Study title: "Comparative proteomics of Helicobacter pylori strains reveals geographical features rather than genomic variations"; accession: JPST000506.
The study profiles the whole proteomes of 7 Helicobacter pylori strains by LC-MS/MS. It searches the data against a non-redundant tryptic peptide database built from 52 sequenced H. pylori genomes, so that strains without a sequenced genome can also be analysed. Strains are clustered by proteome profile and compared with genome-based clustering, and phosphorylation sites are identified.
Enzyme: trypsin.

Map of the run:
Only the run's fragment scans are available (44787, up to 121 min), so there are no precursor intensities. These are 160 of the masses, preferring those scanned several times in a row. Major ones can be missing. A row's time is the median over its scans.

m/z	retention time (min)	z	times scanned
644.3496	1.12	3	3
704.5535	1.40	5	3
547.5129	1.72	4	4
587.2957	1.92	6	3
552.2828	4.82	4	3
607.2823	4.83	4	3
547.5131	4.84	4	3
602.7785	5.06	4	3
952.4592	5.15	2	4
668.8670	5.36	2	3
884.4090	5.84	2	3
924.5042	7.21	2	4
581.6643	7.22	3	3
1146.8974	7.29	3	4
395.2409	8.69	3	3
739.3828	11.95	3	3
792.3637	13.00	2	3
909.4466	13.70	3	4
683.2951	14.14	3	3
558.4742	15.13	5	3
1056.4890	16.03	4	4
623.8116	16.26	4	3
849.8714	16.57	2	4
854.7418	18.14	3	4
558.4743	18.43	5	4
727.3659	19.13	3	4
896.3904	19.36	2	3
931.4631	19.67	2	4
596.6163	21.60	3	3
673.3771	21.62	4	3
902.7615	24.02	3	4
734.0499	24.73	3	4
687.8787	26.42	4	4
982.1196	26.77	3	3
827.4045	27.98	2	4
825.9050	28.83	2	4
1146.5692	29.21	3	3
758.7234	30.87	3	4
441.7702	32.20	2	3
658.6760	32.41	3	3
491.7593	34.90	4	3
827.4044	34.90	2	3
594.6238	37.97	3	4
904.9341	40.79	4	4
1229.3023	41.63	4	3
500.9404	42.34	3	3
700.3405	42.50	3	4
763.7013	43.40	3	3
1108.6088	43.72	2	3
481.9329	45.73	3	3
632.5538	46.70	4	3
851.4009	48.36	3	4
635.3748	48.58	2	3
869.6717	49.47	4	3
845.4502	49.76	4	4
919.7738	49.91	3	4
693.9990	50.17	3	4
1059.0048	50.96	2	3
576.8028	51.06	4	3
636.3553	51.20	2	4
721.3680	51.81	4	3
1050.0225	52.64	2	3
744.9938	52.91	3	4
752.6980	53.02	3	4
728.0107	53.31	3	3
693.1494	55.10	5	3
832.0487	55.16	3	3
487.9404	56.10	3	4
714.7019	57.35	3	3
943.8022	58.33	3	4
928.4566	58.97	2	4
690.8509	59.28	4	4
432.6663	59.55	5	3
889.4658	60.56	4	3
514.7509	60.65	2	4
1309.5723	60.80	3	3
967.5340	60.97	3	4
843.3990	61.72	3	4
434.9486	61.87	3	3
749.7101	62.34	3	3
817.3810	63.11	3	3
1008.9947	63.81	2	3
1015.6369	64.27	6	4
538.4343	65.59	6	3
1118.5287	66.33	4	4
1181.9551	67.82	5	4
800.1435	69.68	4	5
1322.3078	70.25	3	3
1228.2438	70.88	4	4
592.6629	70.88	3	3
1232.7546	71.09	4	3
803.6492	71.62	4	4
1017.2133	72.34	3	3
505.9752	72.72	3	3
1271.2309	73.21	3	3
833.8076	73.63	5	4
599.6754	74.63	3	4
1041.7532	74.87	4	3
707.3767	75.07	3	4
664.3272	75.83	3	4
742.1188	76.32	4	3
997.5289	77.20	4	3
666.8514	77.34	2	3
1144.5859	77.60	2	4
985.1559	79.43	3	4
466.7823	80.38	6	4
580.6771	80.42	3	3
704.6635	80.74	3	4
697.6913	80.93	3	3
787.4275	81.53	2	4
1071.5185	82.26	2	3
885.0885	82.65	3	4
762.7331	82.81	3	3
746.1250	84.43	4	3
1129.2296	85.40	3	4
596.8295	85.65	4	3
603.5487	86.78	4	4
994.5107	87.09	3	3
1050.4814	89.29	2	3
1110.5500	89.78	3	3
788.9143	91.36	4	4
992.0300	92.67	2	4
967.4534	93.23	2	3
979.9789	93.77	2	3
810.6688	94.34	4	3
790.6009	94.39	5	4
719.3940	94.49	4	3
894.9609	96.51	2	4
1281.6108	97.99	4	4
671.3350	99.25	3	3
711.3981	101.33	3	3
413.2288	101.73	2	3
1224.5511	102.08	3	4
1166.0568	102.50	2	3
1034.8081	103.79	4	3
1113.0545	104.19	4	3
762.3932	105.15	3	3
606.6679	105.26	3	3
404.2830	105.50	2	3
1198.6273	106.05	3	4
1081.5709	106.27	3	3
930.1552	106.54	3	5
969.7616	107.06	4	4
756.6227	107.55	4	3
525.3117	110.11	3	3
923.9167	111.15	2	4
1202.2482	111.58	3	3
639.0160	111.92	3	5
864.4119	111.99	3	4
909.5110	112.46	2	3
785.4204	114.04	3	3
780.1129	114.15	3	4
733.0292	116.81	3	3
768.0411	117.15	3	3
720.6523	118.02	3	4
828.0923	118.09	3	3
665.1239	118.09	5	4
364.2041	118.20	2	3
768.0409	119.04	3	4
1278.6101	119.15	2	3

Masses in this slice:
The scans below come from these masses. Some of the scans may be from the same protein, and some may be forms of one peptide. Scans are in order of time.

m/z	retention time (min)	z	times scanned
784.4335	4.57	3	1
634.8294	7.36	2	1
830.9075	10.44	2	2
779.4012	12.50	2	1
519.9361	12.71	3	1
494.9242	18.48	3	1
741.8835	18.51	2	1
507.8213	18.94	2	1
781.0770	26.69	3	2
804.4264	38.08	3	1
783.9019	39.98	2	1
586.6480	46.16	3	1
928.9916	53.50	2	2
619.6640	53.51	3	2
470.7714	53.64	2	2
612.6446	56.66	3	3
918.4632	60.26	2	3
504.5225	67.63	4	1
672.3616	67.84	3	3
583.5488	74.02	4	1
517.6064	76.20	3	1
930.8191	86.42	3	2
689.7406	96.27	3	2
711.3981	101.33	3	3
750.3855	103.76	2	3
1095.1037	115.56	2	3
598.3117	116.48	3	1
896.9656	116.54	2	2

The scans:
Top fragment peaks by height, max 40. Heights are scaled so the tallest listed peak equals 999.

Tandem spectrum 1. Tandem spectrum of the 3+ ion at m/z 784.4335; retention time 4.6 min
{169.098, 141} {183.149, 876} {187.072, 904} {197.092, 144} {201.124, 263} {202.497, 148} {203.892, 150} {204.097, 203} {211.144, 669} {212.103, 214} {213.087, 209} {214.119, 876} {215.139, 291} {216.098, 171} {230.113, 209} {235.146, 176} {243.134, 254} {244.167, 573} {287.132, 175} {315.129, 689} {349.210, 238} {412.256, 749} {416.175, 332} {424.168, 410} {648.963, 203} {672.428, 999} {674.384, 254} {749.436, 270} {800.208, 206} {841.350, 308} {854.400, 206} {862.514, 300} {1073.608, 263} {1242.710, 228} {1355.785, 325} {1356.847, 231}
Proposed sequence: DAQTPIIQELDVNNKPLLTTK, probability 0.90
From: Tetratricopeptide repeat protein (F7218_03780, A0A7K1NZZ4)
Assignments: 349.210 y3, 672.428 y6, 1242.710 y11, 1355.785 y12, 187.072 b2, 315.129 b3, 416.175 b4, 287.132 a3

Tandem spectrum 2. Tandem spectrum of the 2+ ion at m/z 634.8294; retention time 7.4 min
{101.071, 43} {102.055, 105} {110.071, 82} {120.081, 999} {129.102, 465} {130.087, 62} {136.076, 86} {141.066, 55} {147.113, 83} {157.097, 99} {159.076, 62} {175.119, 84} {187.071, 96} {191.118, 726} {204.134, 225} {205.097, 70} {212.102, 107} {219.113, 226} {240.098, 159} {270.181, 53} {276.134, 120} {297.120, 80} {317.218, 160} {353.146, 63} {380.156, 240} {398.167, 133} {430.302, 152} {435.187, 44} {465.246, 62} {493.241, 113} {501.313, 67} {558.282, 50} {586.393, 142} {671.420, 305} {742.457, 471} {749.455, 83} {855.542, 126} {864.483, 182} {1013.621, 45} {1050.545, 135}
Proposed sequence: AFGEN[+0.9840]YGVLLGK, probability 0.99
From: Thiol peroxidase (tpx, Q9ZKE7)
Assignments: 147.113 y1, 204.134 y2, 317.218 y3, 430.302 y4, 586.393 y6, 749.455 y7, 864.483 y8, 1050.545 y10, 219.113 b2, 276.134 b3, 129.102 y1-H2O, 130.087 y1-NH3, 191.118 a2, 157.097 int(GV), 159.076 int(GE-CO), 187.071 int(GE), 205.097 int(FG), 270.181 int(GVL), 435.187 int(N[+0.9840]YGV), 102.055 immonium E, 120.081 immonium F, 136.076 immonium Y

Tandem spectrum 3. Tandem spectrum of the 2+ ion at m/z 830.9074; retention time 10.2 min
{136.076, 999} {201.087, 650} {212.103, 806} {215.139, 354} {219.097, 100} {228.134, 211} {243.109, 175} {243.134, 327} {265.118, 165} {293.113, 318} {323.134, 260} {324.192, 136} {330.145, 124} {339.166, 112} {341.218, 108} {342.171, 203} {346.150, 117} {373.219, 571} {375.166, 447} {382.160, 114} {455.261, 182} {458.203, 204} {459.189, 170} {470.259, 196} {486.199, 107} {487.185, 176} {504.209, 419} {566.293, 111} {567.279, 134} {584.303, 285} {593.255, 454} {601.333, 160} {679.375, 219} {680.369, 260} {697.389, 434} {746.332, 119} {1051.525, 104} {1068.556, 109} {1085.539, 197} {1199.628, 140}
Proposed sequence: EIVQNILEEPNYEA, probability 0.99
From: Thiol peroxidase (tpx, Q9ZKE7)
Assignments: 219.097 y2, 382.160 y3, 593.255 y5, 243.134 b2, 470.259 b4, 584.303 b5, 697.389 b6, 1068.556 b9, 201.087 y2-H2O, 324.192 b3-H2O, 566.293 b5-H2O, 567.279 b5-NH3, 679.375 b6-H2O, 1051.525 b9-NH3, 215.139 a2, 212.103 int(PN), 228.134 int(VQ), 243.109 int(QN), 265.118 int(YE-CO), 293.113 int(YE), 341.218 int(IVQ), 342.171 int(VQN), 375.166 int(PNY), 455.261 int(IVQN), 504.209 int(EPNY), 136.076 immonium Y

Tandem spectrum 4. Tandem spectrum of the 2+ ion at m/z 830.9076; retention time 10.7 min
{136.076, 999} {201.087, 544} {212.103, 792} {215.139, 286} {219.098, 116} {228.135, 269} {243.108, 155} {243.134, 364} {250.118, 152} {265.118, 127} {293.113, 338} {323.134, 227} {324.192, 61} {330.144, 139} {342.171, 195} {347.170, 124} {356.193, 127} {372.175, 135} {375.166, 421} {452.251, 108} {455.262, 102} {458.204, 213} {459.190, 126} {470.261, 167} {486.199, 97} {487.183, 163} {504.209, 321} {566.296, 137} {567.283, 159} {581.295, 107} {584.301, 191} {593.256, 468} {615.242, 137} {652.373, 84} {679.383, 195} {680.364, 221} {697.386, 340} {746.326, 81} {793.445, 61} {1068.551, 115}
Same precursor as scan 3. Shared peaks include that scan's b2, b4, b5, b6, b9, y2 and y5.
Proposed sequence: EIVQNILEEPNYEA, probability 0.90
From: Thiol peroxidase (tpx, Q9ZKE7)
Assignments: 219.098 y2, 593.256 y5, 243.134 b2, 470.261 b4, 584.301 b5, 697.386 b6, 1068.551 b9, 201.087 y2-H2O, 324.192 b3-H2O, 452.251 b4-H2O, 566.296 b5-H2O, 567.283 b5-NH3, 679.383 b6-H2O, 680.364 b6-NH3, 793.445 b7-NH3, 215.139 a2, 212.103 int(PN), 228.135 int(VQ), 243.108 int(QN), 265.118 int(YE-CO), 293.113 int(YE), 342.171 int(VQN), 356.193 int(QNI), 372.175 int(LEE), 375.166 int(PNY), 455.262 int(IVQN), 504.209 int(EPNY), 136.076 immonium Y

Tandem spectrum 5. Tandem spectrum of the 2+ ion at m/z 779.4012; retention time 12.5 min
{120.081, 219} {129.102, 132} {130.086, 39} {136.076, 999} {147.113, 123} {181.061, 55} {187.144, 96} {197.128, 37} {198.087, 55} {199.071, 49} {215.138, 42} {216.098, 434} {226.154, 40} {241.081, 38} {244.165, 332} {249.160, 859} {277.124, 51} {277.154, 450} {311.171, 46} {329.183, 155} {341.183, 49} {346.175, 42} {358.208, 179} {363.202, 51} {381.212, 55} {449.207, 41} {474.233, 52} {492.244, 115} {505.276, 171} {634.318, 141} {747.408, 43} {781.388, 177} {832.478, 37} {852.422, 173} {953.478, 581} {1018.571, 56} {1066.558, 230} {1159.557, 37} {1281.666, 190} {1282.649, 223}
Proposed sequence: YLSQITAFEFNPK, probability 0.99
From: a variant or close relative of Tetratricopeptide repeat protein (F7218_03780, A0A7K1NZZ4)
Assignments: 147.113 y1, 244.165 y2, 358.208 y3, 505.276 y4, 634.318 y5, 781.388 y6, 852.422 y7, 953.478 y8, 1066.558 y9, 277.154 b2, 492.244 b4, 129.102 y1-H2O, 130.086 y1-NH3, 226.154 y2-H2O, 341.183 y3-NH3, 346.175 b3-H2O, 474.233 b4-H2O, 249.160 a2, 187.144 int(IT-CO), 197.128 int(IT-H2O), 198.087 int(SQ-H2O), 215.138 int(IT), 216.098 int(SQ), 311.171 int(LSQ-H2O), 329.183 int(LSQ), 449.207 int(TAFE), 120.081 immonium F, 136.076 immonium Y

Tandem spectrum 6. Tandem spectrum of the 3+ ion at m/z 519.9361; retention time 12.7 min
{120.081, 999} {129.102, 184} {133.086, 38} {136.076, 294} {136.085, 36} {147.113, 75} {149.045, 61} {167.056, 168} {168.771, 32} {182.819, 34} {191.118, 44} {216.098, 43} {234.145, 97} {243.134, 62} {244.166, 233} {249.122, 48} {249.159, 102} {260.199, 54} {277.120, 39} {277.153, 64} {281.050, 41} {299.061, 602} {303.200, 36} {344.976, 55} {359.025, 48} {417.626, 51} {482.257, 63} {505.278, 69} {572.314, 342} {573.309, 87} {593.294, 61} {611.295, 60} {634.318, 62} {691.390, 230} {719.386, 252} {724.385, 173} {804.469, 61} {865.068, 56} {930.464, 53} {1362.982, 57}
Same neutral mass as scan 5, at another charge and at about the same time. Recurring here: that scan's b2, y1, y2, y4 and y5.
Proposed sequence: YLSQITAFEFNPK, probability 0.90
From: a variant or close relative of Tetratricopeptide repeat protein (F7218_03780, A0A7K1NZZ4)
Assignments: 147.113 y1, 244.166 y2, 505.278 y4, 634.318 y5, 277.153 b2, 129.102 y1-H2O, 249.159 a2, 120.081 immonium F, 136.076 immonium Y

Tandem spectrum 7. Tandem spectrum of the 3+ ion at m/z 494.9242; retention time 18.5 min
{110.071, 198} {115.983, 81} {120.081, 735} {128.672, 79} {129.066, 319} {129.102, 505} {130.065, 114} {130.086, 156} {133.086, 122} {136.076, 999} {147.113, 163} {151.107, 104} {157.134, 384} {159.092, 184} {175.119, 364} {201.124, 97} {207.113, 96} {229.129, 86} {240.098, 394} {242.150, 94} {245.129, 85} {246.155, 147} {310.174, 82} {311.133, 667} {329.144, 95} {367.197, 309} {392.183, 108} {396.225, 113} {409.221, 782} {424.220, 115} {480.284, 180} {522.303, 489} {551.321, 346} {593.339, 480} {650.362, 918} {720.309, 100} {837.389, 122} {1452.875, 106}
Proposed sequence: EQALYDLGALYAR, probability 0.99
From: Tetratricopeptide repeat protein (F7218_03780, A0A7K1NZZ4)
Assignments: 175.119 y1, 246.155 y2, 409.221 y3, 522.303 y4, 593.339 y5, 650.362 y6, 329.144 b3, 720.309 b6, 229.129 y2-NH3, 240.098 b2-H2O, 311.133 b3-H2O, 424.220 b4-H2O, 129.066 int(GA), 242.150 int(LGA), 392.183 int(LYD), 136.076 immonium Y

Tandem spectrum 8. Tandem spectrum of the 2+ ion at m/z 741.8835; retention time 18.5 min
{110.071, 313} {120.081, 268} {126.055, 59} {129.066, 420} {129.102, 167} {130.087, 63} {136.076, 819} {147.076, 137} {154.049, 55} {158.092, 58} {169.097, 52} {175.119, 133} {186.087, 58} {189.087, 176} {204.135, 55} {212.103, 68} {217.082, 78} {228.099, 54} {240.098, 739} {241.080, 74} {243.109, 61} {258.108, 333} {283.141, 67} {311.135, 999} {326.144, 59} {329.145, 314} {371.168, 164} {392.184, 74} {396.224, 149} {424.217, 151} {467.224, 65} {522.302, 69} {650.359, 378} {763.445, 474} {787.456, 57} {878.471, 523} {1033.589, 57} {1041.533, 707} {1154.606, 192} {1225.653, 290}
The same neutral mass as scan 7, at another charge and at about the same time. The peaks in common include that scan's b3, y1, y4 and y6.
Proposed sequence: EQALYDLGALYAR, probability 0.99
From: Tetratricopeptide repeat protein (F7218_03780, A0A7K1NZZ4)
Assignments: 175.119 y1, 522.302 y4, 650.359 y6, 763.445 y7, 878.471 y8, 1041.533 y9, 1225.653 y11, 258.108 b2, 329.145 b3, 158.092 y1-NH3, 240.098 b2-H2O, 241.080 b2-NH3, 311.135 b3-H2O, 424.217 b4-H2O, 129.066 int(GA), 392.184 int(LYD), 136.076 immonium Y

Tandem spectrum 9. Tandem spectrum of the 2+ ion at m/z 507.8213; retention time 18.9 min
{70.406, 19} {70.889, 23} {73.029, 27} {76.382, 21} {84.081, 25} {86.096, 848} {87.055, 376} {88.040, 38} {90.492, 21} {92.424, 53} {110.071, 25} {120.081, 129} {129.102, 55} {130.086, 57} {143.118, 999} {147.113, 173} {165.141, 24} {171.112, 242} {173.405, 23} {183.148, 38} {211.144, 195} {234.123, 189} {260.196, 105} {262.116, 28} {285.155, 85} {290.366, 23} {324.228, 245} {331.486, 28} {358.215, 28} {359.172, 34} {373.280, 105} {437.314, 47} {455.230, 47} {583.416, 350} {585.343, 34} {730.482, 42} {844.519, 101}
Proposed sequence: GLNFPIIIK, probability 0.99
From: Tetratricopeptide repeat protein (F7218_03780, A0A7K1NZZ4)
Assignments: 147.113 y1, 260.196 y2, 373.280 y3, 583.416 y5, 730.482 y6, 844.519 y7, 171.112 b2, 285.155 b3, 129.102 y1-H2O, 130.086 y1-NH3, 143.118 a2, 183.148 int(PI-CO), 211.144 int(PI), 234.123 int(NF-CO), 262.116 int(NF), 324.228 int(PII), 358.215 int(FPI), 359.172 int(NFP), 437.314 int(PIII), 84.081 immonium K-NH3, 86.096 immonium L/I, 87.055 immonium N, 120.081 immonium F

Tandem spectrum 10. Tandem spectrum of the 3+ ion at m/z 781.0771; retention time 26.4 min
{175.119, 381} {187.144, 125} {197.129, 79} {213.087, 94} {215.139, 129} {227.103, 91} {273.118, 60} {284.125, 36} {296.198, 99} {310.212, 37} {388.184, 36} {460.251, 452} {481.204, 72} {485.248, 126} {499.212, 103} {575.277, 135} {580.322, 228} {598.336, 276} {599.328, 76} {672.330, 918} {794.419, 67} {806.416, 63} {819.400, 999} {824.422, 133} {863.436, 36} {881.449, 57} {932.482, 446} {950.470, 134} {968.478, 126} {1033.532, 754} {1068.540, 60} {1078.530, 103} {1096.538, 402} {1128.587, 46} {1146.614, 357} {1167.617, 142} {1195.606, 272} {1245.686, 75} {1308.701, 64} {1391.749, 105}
Proposed sequence: EAQRLPEGSQVLTIFPDVADR, probability 0.99
From: Cysteine synthase (cysM, P56067)
Assignments: 175.119 y1, 460.251 y4, 575.277 y5, 672.330 y6, 819.400 y7, 932.482 y8, 1033.532 y9, 1146.614 y10, 1245.686 y11, 485.248 b4, 598.336 b5, 824.422 b7, 881.449 b8, 968.478 b9, 1096.538 b10, 1195.606 b11, 1308.701 b12, 273.118 y2-NH3, 580.322 b5-H2O, 806.416 b7-H2O, 863.436 b8-H2O, 950.470 b9-H2O, 1078.530 b10-H2O, 1068.540 a10, 1167.617 a11, 187.144 int(LT-CO), 197.129 int(LT-H2O), 213.087 int(PD), 215.139 int(LT), 227.103 int(PE), 284.125 int(PEG), 499.212 int(PEGSQ)

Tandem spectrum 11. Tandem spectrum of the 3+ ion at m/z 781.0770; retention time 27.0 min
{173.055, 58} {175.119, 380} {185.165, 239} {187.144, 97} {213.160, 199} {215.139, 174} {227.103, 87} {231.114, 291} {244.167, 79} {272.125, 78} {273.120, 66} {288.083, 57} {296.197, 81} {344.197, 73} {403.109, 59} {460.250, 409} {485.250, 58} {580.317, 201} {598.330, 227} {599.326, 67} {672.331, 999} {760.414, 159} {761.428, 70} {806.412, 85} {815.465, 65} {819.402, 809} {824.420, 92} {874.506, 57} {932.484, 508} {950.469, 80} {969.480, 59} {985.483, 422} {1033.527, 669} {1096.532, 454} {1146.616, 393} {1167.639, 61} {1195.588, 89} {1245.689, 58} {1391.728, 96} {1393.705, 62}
Same precursor as scan 10. Shared peaks include that scan's y1, y4, y6, y7, y8, y9, y10 and y11.
Proposed sequence: EAQRLPEGSQVLTIFPDVADR, probability 0.99
From: Cysteine synthase (cysM, P56067)
Assignments: 175.119 y1, 460.250 y4, 672.331 y6, 819.402 y7, 932.484 y8, 1033.527 y9, 1146.616 y10, 1245.689 y11, 485.250 b4, 598.330 b5, 824.420 b7, 1096.532 b10, 1195.588 b11, 273.120 y2-NH3, 580.317 b5-H2O, 806.412 b7-H2O, 950.469 b9-H2O, 1391.728 b13-H2O, 185.165 int(VL-CO), 187.144 int(LT-CO), 213.160 int(VL), 215.139 int(LT), 227.103 int(PE), 599.326 b5 isotope

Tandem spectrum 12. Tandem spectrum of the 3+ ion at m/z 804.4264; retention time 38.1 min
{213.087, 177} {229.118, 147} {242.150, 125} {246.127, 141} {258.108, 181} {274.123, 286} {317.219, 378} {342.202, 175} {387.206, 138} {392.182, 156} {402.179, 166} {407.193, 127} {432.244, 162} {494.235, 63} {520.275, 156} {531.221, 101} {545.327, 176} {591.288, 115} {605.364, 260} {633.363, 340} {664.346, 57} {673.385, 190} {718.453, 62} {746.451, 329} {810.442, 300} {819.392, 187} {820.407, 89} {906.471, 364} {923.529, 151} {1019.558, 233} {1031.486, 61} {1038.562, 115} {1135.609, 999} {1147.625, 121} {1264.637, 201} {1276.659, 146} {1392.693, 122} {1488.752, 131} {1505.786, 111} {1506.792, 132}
Proposed sequence: KYDLILC[+57.0215]LQEPDIHQIDGLK, probability 0.99
From: Polyamine aminopropyltransferase (speE, A0A7K1P121)
Assignments: 317.219 y3, 432.244 y4, 545.327 y5, 673.385 y6, 810.442 y7, 923.529 y8, 1038.562 y9, 1135.609 y10, 1264.637 y11, 1392.693 y12, 1505.786 y13, 407.193 b3, 520.275 b4, 633.363 b5, 746.451 b6, 906.471 b7, 1019.558 b8, 1147.625 b9, 1276.659 b10, 1488.752 b12, 605.364 a5, 718.453 a6, 213.087 int(PD), 229.118 int(DL), 242.150 int(LQ), 246.127 int(LC[+57.0215]-CO), 258.108 int(QE), 274.123 int(LC[+57.0215]), 342.202 int(DLI), 387.206 int(ILC[+57.0215]), 392.182 int(YDL), 402.179 int(C[+57.0215]LQ), 494.235 int(DIHQ), 531.221 int(C[+57.0215]LQE), 591.288 int(PDIHQ), 1506.792 y13 isotope

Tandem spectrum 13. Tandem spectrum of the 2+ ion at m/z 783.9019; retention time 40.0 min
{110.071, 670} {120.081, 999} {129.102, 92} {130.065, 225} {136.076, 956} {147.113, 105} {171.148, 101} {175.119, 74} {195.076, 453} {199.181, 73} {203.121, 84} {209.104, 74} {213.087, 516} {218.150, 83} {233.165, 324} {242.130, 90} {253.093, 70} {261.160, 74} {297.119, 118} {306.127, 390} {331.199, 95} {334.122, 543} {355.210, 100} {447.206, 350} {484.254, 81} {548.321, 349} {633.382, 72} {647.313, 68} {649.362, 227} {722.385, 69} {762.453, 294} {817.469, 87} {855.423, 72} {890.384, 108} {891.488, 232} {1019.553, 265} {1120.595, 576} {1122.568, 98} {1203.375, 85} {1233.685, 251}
Proposed sequence: M[+15.9949]WITQEITPYLR, probability 0.98
From: Polyamine aminopropyltransferase (speE, A0A7K1P121)
Assignments: 175.119 y1, 548.321 y4, 649.362 y5, 762.453 y6, 891.488 y7, 1019.553 y8, 1120.595 y9, 1233.685 y10, 334.122 b2, 447.206 b3, 484.254 b4-CH4SO, 306.127 a2, 136.076 immonium Y

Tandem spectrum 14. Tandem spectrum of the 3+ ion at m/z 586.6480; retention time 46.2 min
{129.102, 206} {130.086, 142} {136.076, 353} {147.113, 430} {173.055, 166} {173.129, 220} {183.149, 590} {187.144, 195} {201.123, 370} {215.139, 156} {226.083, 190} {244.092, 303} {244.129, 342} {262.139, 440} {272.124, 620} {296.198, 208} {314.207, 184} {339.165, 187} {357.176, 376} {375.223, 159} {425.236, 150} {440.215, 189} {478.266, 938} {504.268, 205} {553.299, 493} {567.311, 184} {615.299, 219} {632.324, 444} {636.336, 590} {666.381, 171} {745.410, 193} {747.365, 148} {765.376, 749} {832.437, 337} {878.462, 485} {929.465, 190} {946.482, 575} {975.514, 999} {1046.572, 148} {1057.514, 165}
Proposed sequence: QDLLTLQNSLQELDK, probability 0.99
From: Nucleotidyl transferase AbiEii/AbiGii toxin family protein (BB451_07835, A0AB73QIJ4)
Assignments: 147.113 y1, 262.139 y2, 375.223 y3, 504.268 y4, 632.324 y5, 745.410 y6, 832.437 y7, 946.482 y8, 244.092 b2, 357.176 b3, 129.102 y1-H2O, 130.086 y1-NH3, 244.129 y2-H2O, 615.299 y5-NH3, 1057.514 y9-NH3, 226.083 b2-H2O, 339.165 b3-H2O, 553.299 b5-H2O, 666.381 b6-H2O, 173.129 int(SL-CO), 187.144 int(LT-CO), 201.123 int(SL), 215.139 int(LT)

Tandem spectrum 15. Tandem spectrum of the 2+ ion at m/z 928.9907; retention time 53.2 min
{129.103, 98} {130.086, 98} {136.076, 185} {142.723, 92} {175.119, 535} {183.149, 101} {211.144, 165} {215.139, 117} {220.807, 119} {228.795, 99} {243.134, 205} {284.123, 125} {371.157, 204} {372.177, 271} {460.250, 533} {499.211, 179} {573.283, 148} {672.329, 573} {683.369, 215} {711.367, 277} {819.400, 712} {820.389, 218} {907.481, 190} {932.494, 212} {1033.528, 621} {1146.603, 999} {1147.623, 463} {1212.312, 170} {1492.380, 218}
Compared with scan 11, the neutral mass is about 484.24 Da lighter. The peaks in common include scan 11's y1, y4, y6, y7, y9 and y10.
Proposed sequence: LPEGSQVLTIFPDVADR, probability 0.99
From: Cysteine synthase (cysM, P56067)
Assignments: 175.119 y1, 460.250 y4, 672.329 y6, 819.400 y7, 1033.528 y9, 1146.603 y10, 211.144 b2, 711.367 b7, 907.481 b9-H2O, 183.149 a2, 683.369 a7, 215.139 int(LT), 284.123 int(PEG), 371.157 int(PEGS), 499.211 int(PEGSQ), 1147.623 y10 isotope

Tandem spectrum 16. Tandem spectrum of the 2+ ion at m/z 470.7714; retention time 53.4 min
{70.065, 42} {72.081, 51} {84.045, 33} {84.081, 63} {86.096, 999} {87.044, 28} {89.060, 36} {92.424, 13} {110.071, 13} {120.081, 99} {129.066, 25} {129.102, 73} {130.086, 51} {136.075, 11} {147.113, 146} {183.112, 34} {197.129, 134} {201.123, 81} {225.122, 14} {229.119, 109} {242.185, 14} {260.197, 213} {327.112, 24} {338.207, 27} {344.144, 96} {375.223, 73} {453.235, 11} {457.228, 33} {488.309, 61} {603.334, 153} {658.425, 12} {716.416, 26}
Proposed sequence: [-17.0265]-QLLDLDIK, probability 0.99
From: Polyamine aminopropyltransferase (speE, A0A7K1P121)
Assignments: 147.113 y1, 260.197 y2, 375.223 y3, 488.309 y4, 603.334 y5, 716.416 y6, 225.122 b2, 338.207 b3, 453.235 b4, 129.102 y1-H2O, 130.086 y1-NH3, 242.185 y2-H2O, 84.045 a1, 197.129 a2, 201.123 int(LD-CO), 229.119 int(LD), 344.144 int(DLD), 457.228 int(LDLD), 84.081 immonium K-NH3, 86.096 immonium L/I

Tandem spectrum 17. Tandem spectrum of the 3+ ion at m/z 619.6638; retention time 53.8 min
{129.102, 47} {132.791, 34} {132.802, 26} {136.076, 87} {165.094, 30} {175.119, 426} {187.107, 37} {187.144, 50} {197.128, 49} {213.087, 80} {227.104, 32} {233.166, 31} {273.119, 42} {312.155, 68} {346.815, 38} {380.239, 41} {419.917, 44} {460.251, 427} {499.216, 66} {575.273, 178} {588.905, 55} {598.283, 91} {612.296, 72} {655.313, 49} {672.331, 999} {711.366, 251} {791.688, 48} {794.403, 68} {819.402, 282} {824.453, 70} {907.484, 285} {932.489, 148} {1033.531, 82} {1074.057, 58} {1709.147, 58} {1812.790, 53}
Same neutral mass as scan 15, at another charge. The peaks in common include that scan's b7, y1, y4, y6, y7 and y9.
Proposed sequence: LPEGSQVLTIFPDVADR, probability 0.99
From: Cysteine synthase (cysM, P56067)
Assignments: 175.119 y1, 460.251 y4, 575.273 y5, 672.331 y6, 819.402 y7, 932.489 y8, 1033.531 y9, 612.296 b6, 711.366 b7, 824.453 b8, 273.119 y2-NH3, 655.313 y6-NH3, 907.484 b9-H2O, 213.087 int(PD), 227.104 int(PE), 312.155 int(PDV), 499.216 int(PEGSQ), 598.283 int(PEGSQV)

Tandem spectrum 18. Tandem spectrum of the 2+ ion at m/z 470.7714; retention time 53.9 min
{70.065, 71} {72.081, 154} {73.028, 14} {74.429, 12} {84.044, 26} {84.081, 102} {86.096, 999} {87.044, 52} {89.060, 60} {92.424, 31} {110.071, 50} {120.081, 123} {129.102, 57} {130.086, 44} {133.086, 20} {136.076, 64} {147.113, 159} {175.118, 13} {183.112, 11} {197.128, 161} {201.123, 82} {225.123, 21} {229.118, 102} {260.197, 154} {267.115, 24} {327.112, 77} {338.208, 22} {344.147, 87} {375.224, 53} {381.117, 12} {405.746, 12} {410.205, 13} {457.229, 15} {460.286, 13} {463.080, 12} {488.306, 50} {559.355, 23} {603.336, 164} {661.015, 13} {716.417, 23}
The same precursor as scan 16. The peaks in common include that scan's b2, b3, y1, y2, y3, y4, y5 and y6.
Proposed sequence: [-17.0265]-QLLDLDIK, probability 0.99
From: Polyamine aminopropyltransferase (speE, A0A7K1P121)
Assignments: 147.113 y1, 260.197 y2, 375.224 y3, 488.306 y4, 603.336 y5, 716.417 y6, 225.123 b2, 338.208 b3, 129.102 y1-H2O, 130.086 y1-NH3, 84.044 a1, 197.128 a2, 201.123 int(LD-CO), 229.118 int(LD), 344.147 int(DLD), 457.229 int(LDLD), 84.081 immonium K-NH3, 86.096 immonium L/I

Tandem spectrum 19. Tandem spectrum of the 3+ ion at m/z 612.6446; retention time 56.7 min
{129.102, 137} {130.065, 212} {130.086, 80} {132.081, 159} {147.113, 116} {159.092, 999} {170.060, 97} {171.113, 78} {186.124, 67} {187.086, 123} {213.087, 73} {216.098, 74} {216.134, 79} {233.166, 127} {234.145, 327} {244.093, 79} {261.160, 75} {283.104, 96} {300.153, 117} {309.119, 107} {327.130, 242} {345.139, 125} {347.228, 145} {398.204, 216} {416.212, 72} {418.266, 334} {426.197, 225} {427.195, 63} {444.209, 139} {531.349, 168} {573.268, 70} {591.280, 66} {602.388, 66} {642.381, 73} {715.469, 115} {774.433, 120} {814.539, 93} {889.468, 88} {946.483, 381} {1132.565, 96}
Proposed sequence: ETNVFLWGDDQIALSK, probability 0.99
From: Large ribosomal subunit protein uL10 (rplJ, A0A1A9H992)
Assignments: 147.113 y1, 234.145 y2, 347.228 y3, 418.266 y4, 531.349 y5, 774.433 y7, 889.468 y8, 946.483 y9, 1132.565 y10, 345.139 b3, 444.209 b4, 591.280 b5, 129.102 y1-H2O, 130.086 y1-NH3, 216.134 y2-H2O, 642.381 y6-NH3, 213.087 b2-H2O, 327.130 b3-H2O, 426.197 b4-H2O, 573.268 b5-H2O, 416.212 a4, 216.098 int(TN), 233.166 int(FL-CO), 244.093 int(DQ), 261.160 int(FL), 159.092 immonium W, 427.195 b4-H2O isotope

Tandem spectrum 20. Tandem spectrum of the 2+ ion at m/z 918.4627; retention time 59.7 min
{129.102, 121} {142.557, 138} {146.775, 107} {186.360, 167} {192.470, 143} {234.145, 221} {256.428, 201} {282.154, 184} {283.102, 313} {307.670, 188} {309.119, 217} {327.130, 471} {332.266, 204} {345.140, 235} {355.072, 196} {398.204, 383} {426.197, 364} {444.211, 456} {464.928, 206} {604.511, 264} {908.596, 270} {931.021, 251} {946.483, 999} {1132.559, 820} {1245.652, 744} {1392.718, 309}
The same neutral mass as scan 19, in a different charge state, but 3 min later. Shared peaks include that scan's b3, b4, y2, y9 and y10.
Proposed sequence: ETNVFLWGDDQIALSK, probability 0.90
From: Large ribosomal subunit protein uL10 (rplJ, A0A1A9H992)
Assignments: 234.145 y2, 946.483 y9, 1132.559 y10, 1245.652 y11, 1392.718 y12, 345.140 b3, 444.211 b4, 129.102 y1-H2O, 327.130 b3-H2O, 426.197 b4-H2O

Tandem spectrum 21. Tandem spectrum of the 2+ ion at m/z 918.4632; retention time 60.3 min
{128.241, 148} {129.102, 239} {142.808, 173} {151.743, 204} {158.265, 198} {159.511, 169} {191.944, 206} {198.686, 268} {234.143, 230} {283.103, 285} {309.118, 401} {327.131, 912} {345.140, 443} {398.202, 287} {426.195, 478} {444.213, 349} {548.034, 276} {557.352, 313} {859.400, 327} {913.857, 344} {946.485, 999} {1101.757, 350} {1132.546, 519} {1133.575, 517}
Same neutral mass as scan 19, at another charge, but 4 min later. The peaks in common include that scan's b3, b4, y2, y9 and y10.
Proposed sequence: ETNVFLWGDDQIALSK, probability 0.90
From: Large ribosomal subunit protein uL10 (rplJ, A0A1A9H992)
Assignments: 234.143 y2, 946.485 y9, 1132.546 y10, 345.140 b3, 444.213 b4, 129.102 y1-H2O, 327.131 b3-H2O, 426.195 b4-H2O

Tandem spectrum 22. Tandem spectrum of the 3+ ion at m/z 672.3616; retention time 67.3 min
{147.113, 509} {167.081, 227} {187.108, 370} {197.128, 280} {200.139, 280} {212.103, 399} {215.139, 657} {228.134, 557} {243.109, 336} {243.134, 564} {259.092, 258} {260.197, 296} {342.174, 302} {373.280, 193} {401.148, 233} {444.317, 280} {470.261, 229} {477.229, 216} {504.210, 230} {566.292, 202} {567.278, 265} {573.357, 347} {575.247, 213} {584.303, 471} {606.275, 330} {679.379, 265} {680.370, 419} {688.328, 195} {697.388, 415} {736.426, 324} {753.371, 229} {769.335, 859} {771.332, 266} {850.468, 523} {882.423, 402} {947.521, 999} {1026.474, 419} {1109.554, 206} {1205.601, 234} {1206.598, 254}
Compared with scan 4, the neutral mass is about 354.26 Da heavier. The peaks in common include scan 4's b2, b4, b5 and b6. Moved by the same mass: that scan's y2 to 573.357 (y5 here), y5 to 947.521 (y8 here).
Proposed sequence: EIVQNILEEPNYEALLK, probability 0.99
From: Thiol peroxidase (tpx, Q9ZKE7)
Assignments: 147.113 y1, 260.197 y2, 373.280 y3, 444.317 y4, 573.357 y5, 736.426 y6, 850.468 y7, 947.521 y8, 1205.601 y10, 243.134 b2, 470.261 b4, 584.303 b5, 697.388 b6, 566.292 b5-H2O, 567.278 b5-NH3, 679.379 b6-H2O, 215.139 a2, 200.139 int(VQ-CO), 212.103 int(PN), 228.134 int(VQ), 243.109 int(QN), 259.092 int(EE), 342.174 int(VQN), 477.229 int(YEAL), 504.210 int(EPNY), 575.247 int(PNYEA), 688.328 int(PNYEAL), 1206.598 y10 isotope

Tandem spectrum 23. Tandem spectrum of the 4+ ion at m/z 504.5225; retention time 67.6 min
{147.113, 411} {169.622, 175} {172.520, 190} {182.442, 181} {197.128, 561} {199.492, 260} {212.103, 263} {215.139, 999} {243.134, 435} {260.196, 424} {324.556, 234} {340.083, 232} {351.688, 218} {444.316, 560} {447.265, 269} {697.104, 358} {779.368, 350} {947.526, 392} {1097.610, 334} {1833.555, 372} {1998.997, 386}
Same neutral mass as scan 22, in a different charge state and at about the same time. Recurring here: that scan's b2, y1, y2, y4 and y8.
Proposed sequence: EIVQNILEEPNYEALLK, probability 0.90
From: Thiol peroxidase (tpx, Q9ZKE7)
Assignments: 147.113 y1, 260.196 y2, 444.316 y4, 947.526 y8, 243.134 b2, 215.139 a2, 212.103 int(PN)

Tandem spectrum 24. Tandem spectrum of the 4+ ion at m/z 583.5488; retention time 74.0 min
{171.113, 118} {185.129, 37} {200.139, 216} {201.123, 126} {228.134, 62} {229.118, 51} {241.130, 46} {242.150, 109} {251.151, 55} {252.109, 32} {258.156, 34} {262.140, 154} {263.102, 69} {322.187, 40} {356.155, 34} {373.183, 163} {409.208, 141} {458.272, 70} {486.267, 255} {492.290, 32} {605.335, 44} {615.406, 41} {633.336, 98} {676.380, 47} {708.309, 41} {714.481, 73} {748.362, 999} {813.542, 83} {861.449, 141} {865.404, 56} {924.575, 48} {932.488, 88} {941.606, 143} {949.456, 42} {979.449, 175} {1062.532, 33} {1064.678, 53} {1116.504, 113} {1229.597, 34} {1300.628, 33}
Proposed sequence: TRDIFDIAVALHNDNNLFDK, probability 0.99
From: Nucleotidyl transferase AbiEii/AbiGii toxin family protein (BB451_07835, A0AB73QIJ4)
Assignments: 262.140 y2, 409.208 y3, 865.404 y7, 979.449 y8, 1116.504 y9, 1229.597 y10, 1300.628 y11, 258.156 b2, 373.183 b3, 486.267 b4, 633.336 b5, 748.362 b6, 861.449 b7, 932.488 b8, 241.130 b2-NH3, 356.155 b3-NH3, 458.272 a4, 605.335 a5, 171.113 int(AV), 185.129 int(IA), 200.139 int(NL-CO), 201.123 int(DI-CO), 228.134 int(NL), 229.118 int(DI), 242.150 int(AVA), 251.151 int(LH), 252.109 int(HN), 263.102 int(FD), 322.187 int(ALH)

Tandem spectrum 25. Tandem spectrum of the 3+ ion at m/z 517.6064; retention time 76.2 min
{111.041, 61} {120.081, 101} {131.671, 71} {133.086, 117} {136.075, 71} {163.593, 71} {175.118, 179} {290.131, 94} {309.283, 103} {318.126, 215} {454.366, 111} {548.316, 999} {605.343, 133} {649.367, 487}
Compared with scan 13, this peptide measures about 15.99 Da lighter. Shared peaks include that scan's y1, y4 and y5. Moved by the same mass: that scan's b2 to 318.126.
Proposed sequence: MWITQEITPYLR, probability 0.90
From: Polyamine aminopropyltransferase (speE, A0A7K1P121)
Assignments: 175.118 y1, 548.316 y4, 649.367 y5, 318.126 b2, 290.131 a2, 136.075 immonium Y

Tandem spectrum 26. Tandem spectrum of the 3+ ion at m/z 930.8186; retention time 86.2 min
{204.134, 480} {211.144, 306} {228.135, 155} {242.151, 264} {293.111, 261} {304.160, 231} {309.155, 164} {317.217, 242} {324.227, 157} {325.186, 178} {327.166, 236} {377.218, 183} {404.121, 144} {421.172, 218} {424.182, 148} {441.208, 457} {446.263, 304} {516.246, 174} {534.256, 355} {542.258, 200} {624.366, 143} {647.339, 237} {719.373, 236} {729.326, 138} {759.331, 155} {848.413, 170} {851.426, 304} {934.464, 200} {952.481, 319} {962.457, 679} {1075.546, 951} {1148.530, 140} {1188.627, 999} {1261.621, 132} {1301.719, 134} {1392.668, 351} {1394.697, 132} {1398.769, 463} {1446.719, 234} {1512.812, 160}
Proposed sequence: LGAYEIGFTPTQNPIIINEC[+57.0215]IELGK, probability 0.99
From: Transcription antitermination protein NusB (nusB, O24853)
Assignments: 204.134 y2, 317.217 y3, 446.263 y4, 719.373 y6, 848.413 y7, 962.457 y8, 1075.546 y9, 1188.627 y10, 1301.719 y11, 1398.769 y12, 1512.812 y13, 242.151 b3, 534.256 b5, 647.339 b6, 851.426 b8, 952.481 b9, 1392.668 b13, 516.246 b5-H2O, 934.464 b9-H2O, 1261.621 b12-NH3, 211.144 int(PI), 228.135 int(IN), 293.111 int(YE), 309.155 int(PTQ-H2O), 324.227 int(PII), 325.186 int(NPI), 327.166 int(PTQ), 404.121 int(NEC[+57.0215]), 421.172 int(GAYE), 441.208 int(PTQN)

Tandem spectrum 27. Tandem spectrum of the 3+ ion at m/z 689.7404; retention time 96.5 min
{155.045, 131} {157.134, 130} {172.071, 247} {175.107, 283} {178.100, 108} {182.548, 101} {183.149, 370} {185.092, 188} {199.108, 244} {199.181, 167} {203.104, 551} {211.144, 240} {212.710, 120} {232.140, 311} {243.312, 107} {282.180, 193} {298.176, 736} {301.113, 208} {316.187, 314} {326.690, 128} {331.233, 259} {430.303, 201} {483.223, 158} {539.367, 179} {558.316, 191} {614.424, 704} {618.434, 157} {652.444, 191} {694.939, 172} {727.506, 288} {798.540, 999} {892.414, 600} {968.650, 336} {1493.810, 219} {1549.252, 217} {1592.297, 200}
Proposed sequence: TTIIEPTAGNTGIALALVAIK, probability 0.45; TTIIEPTAGNTGIALALVALK, probability 0.45
From: Cysteine synthase (cysM, P56067)
Assignments under the best match: 331.233 y3, 430.303 y4, 614.424 y6, 727.506 y7, 798.540 y8, 968.650 y10, 203.104 b2, 316.187 b3, 558.316 b5, 185.092 b2-H2O, 298.176 b3-H2O, 175.107 a2, 172.071 int(GN), 199.108 int(PT)

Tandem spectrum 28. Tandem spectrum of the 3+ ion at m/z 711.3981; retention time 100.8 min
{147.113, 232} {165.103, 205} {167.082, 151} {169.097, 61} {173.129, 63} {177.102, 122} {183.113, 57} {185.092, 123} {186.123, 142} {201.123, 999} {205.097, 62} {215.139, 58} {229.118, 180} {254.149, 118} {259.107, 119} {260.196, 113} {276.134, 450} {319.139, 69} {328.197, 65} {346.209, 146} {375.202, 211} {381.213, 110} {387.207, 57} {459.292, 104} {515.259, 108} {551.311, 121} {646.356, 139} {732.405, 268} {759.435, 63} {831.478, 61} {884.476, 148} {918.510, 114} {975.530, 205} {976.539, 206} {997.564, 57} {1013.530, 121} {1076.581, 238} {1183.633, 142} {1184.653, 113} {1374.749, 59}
Proposed sequence: FQVISALPSLTGSVC[+57.0215]LLQAK, probability 0.99
From: a variant or close relative of Thiol peroxidase (tpx, Q9ZKE7)
Assignments: 147.113 y1, 346.209 y3, 459.292 y4, 732.405 y6, 831.478 y7, 918.510 y8, 975.530 y9, 1076.581 y10, 276.134 b2, 375.202 b3, 646.356 b6, 759.435 b7, 201.123 y2-NH3, 328.197 y3-H2O, 259.107 b2-NH3, 167.082 int(PS-H2O), 185.092 int(PS), 215.139 int(LT), 387.207 int(C[+57.0215]LL), 515.259 int(C[+57.0215]LLQ), 976.539 y9 isotope

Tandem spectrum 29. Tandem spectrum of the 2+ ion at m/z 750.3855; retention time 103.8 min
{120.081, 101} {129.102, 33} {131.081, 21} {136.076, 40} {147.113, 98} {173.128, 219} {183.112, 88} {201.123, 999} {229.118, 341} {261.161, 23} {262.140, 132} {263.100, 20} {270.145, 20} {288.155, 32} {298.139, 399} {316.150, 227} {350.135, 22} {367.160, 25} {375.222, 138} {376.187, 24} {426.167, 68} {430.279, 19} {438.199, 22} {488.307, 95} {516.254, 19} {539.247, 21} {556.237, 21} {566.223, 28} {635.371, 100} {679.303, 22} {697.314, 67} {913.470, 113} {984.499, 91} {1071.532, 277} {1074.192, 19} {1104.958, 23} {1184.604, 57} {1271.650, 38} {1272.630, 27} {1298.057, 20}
Proposed sequence: DLSLSAYDFLIDK, probability 0.99
From: Nucleotidyl transferase AbiEii/AbiGii toxin family protein (BB451_07835, A0AB73QIJ4)
Assignments: 147.113 y1, 262.140 y2, 375.222 y3, 488.307 y4, 635.371 y5, 913.470 y7, 984.499 y8, 1071.532 y9, 1184.604 y10, 1271.650 y11, 229.118 b2, 316.150 b3, 129.102 y1-H2O, 298.139 b3-H2O, 201.123 a2, 288.155 a3, 261.161 int(FL), 263.100 int(DF), 350.135 int(AYD), 376.187 int(DFL), 426.167 int(YDF), 539.247 int(YDFL), 120.081 immonium F, 136.076 immonium Y

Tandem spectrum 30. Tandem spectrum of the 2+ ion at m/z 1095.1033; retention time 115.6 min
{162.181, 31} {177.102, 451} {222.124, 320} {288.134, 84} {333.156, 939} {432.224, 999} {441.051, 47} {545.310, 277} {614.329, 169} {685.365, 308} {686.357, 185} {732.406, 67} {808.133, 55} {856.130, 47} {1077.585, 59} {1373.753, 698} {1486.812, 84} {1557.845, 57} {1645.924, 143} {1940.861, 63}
Proposed sequence: [+57.0215]-FQVISALPSLTGSVC[+57.0215]LLQAK, probability 0.35; none of these, probability 0.65
From: a variant or close relative of Thiol peroxidase (tpx, Q9ZKE7), if the peptide is right
Assignments: 732.406 y6, 1373.753 y13, 1486.812 y14, 1557.845 y15, 333.156 b2, 432.224 b3, 545.310 b4, 614.329 b5-H2O, 685.365 b6-H2O, 686.357 b6-NH3, 177.102 a1

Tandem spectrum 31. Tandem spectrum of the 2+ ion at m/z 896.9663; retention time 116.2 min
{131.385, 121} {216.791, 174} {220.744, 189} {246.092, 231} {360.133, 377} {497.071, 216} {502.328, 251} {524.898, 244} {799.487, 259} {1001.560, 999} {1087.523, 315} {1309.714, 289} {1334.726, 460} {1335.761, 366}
Proposed sequence: NMGGVFSVAMPFVAPLR, probability 0.90
From: a variant or close relative of Polyamine aminopropyltransferase (speE, A0A7K1P121)
Assignments: 799.487 y7, 1001.560 y9, 1334.726 y12, 246.092 b2, 360.133 b4

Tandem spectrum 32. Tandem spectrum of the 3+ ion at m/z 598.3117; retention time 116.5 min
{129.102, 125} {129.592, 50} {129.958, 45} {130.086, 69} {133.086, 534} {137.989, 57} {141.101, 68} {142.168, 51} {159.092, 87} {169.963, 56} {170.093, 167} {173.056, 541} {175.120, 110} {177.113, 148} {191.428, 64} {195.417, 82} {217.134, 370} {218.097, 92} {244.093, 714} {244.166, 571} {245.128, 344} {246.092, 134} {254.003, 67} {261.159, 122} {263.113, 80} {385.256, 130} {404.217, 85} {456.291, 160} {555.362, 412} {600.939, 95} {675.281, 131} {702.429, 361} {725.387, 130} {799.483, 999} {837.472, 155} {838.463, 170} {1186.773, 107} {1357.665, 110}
Proposed sequence: NMGGVFSVAMPFVAPLR, probability 0.90
From: a variant or close relative of Polyamine aminopropyltransferase (speE, A0A7K1P121)
Assignments: 175.120 y1, 385.256 y3, 456.291 y4, 555.362 y5, 702.429 y6, 799.483 y7, 246.092 b2, 218.097 a2

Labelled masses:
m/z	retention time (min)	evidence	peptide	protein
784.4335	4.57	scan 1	DAQTPIIQELDVNNKPLLTTK	Tetratricopeptide repeat protein (A0A7K1NZZ4)
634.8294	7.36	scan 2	AFGEN[+0.9840]YGVLLGK	tpx
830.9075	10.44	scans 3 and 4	EIVQNILEEPNYEA	tpx
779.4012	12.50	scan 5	YLSQITAFEFNPK	a variant or close relative of Tetratricopeptide repeat protein (A0A7K1NZZ4)
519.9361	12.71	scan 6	YLSQITAFEFNPK	a variant or close relative of Tetratricopeptide repeat protein (A0A7K1NZZ4)
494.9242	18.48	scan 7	EQALYDLGALYAR	Tetratricopeptide repeat protein (A0A7K1NZZ4)
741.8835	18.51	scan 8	EQALYDLGALYAR	Tetratricopeptide repeat protein (A0A7K1NZZ4)
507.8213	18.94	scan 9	GLNFPIIIK	Tetratricopeptide repeat protein (A0A7K1NZZ4)
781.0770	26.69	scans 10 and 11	EAQRLPEGSQVLTIFPDVADR	cysM
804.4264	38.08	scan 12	KYDLILC[+57.0215]LQEPDIHQIDGLK	speE
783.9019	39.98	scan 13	M[+15.9949]WITQEITPYLR	speE
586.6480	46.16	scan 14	QDLLTLQNSLQELDK	Nucleotidyl transferase AbiEii/AbiGii toxin family protein (A0AB73QIJ4)
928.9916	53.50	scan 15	LPEGSQVLTIFPDVADR	cysM
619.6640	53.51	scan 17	LPEGSQVLTIFPDVADR	cysM
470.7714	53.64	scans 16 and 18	[-17.0265]-QLLDLDIK	speE
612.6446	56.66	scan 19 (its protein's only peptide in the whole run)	ETNVFLWGDDQIALSK	rplJ (rests on one peptide)
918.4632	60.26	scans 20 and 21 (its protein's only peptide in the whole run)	ETNVFLWGDDQIALSK	rplJ (rests on one peptide)
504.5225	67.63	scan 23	EIVQNILEEPNYEALLK	tpx
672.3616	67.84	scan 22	EIVQNILEEPNYEALLK	tpx
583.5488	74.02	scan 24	TRDIFDIAVALHNDNNLFDK	Nucleotidyl transferase AbiEii/AbiGii toxin family protein (A0AB73QIJ4)
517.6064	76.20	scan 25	MWITQEITPYLR	speE
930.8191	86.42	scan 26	LGAYEIGFTPTQNPIIINEC[+57.0215]IELGK	nusB
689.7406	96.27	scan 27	TTIIEPTAGNTGIALALVAIK (I or L uncertain)	cysM
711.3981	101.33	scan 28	FQVISALPSLTGSVC[+57.0215]LLQAK	a variant or close relative of tpx
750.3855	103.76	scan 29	DLSLSAYDFLIDK	Nucleotidyl transferase AbiEii/AbiGii toxin family protein (A0AB73QIJ4)
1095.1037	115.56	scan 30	[+57.0215]-FQVISALPSLTGSVC[+57.0215]LLQAK (only a guess)	a variant or close relative of tpx, if the peptide is right
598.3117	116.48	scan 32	NMGGVFSVAMPFVAPLR	a variant or close relative of speE
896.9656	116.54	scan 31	NMGGVFSVAMPFVAPLR	a variant or close relative of speE

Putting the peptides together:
- Scans 1, 5, 6, 7, 8 and 9: 4 peptides of Tetratricopeptide repeat protein (F7218_03780, A0A7K1NZZ4) or of its close relatives.
- Scans 2, 3, 4, 22, 23 and 28: 4 peptides of Thiol peroxidase (tpx, Q9ZKE7) or of its close relatives. Scan 30 may belong here too.
- Scans 10, 11, 15, 17 and 27: 3 peptides of Cysteine synthase (cysM, P56067). These scans cover residues 67-87 and 278-298 of its 306 residues.
- Scans 12, 13, 16, 18, 25, 31 and 32: 4 peptides of Polyamine aminopropyltransferase (speE, A0A7K1P121) or of its close relatives.
- Scans 14, 24 and 29: 3 peptides of Nucleotidyl transferase AbiEii/AbiGii toxin family protein (BB451_07835, A0AB73QIJ4). These scans cover residues 161-180, 190-204 and 222-234 of its 267 residues.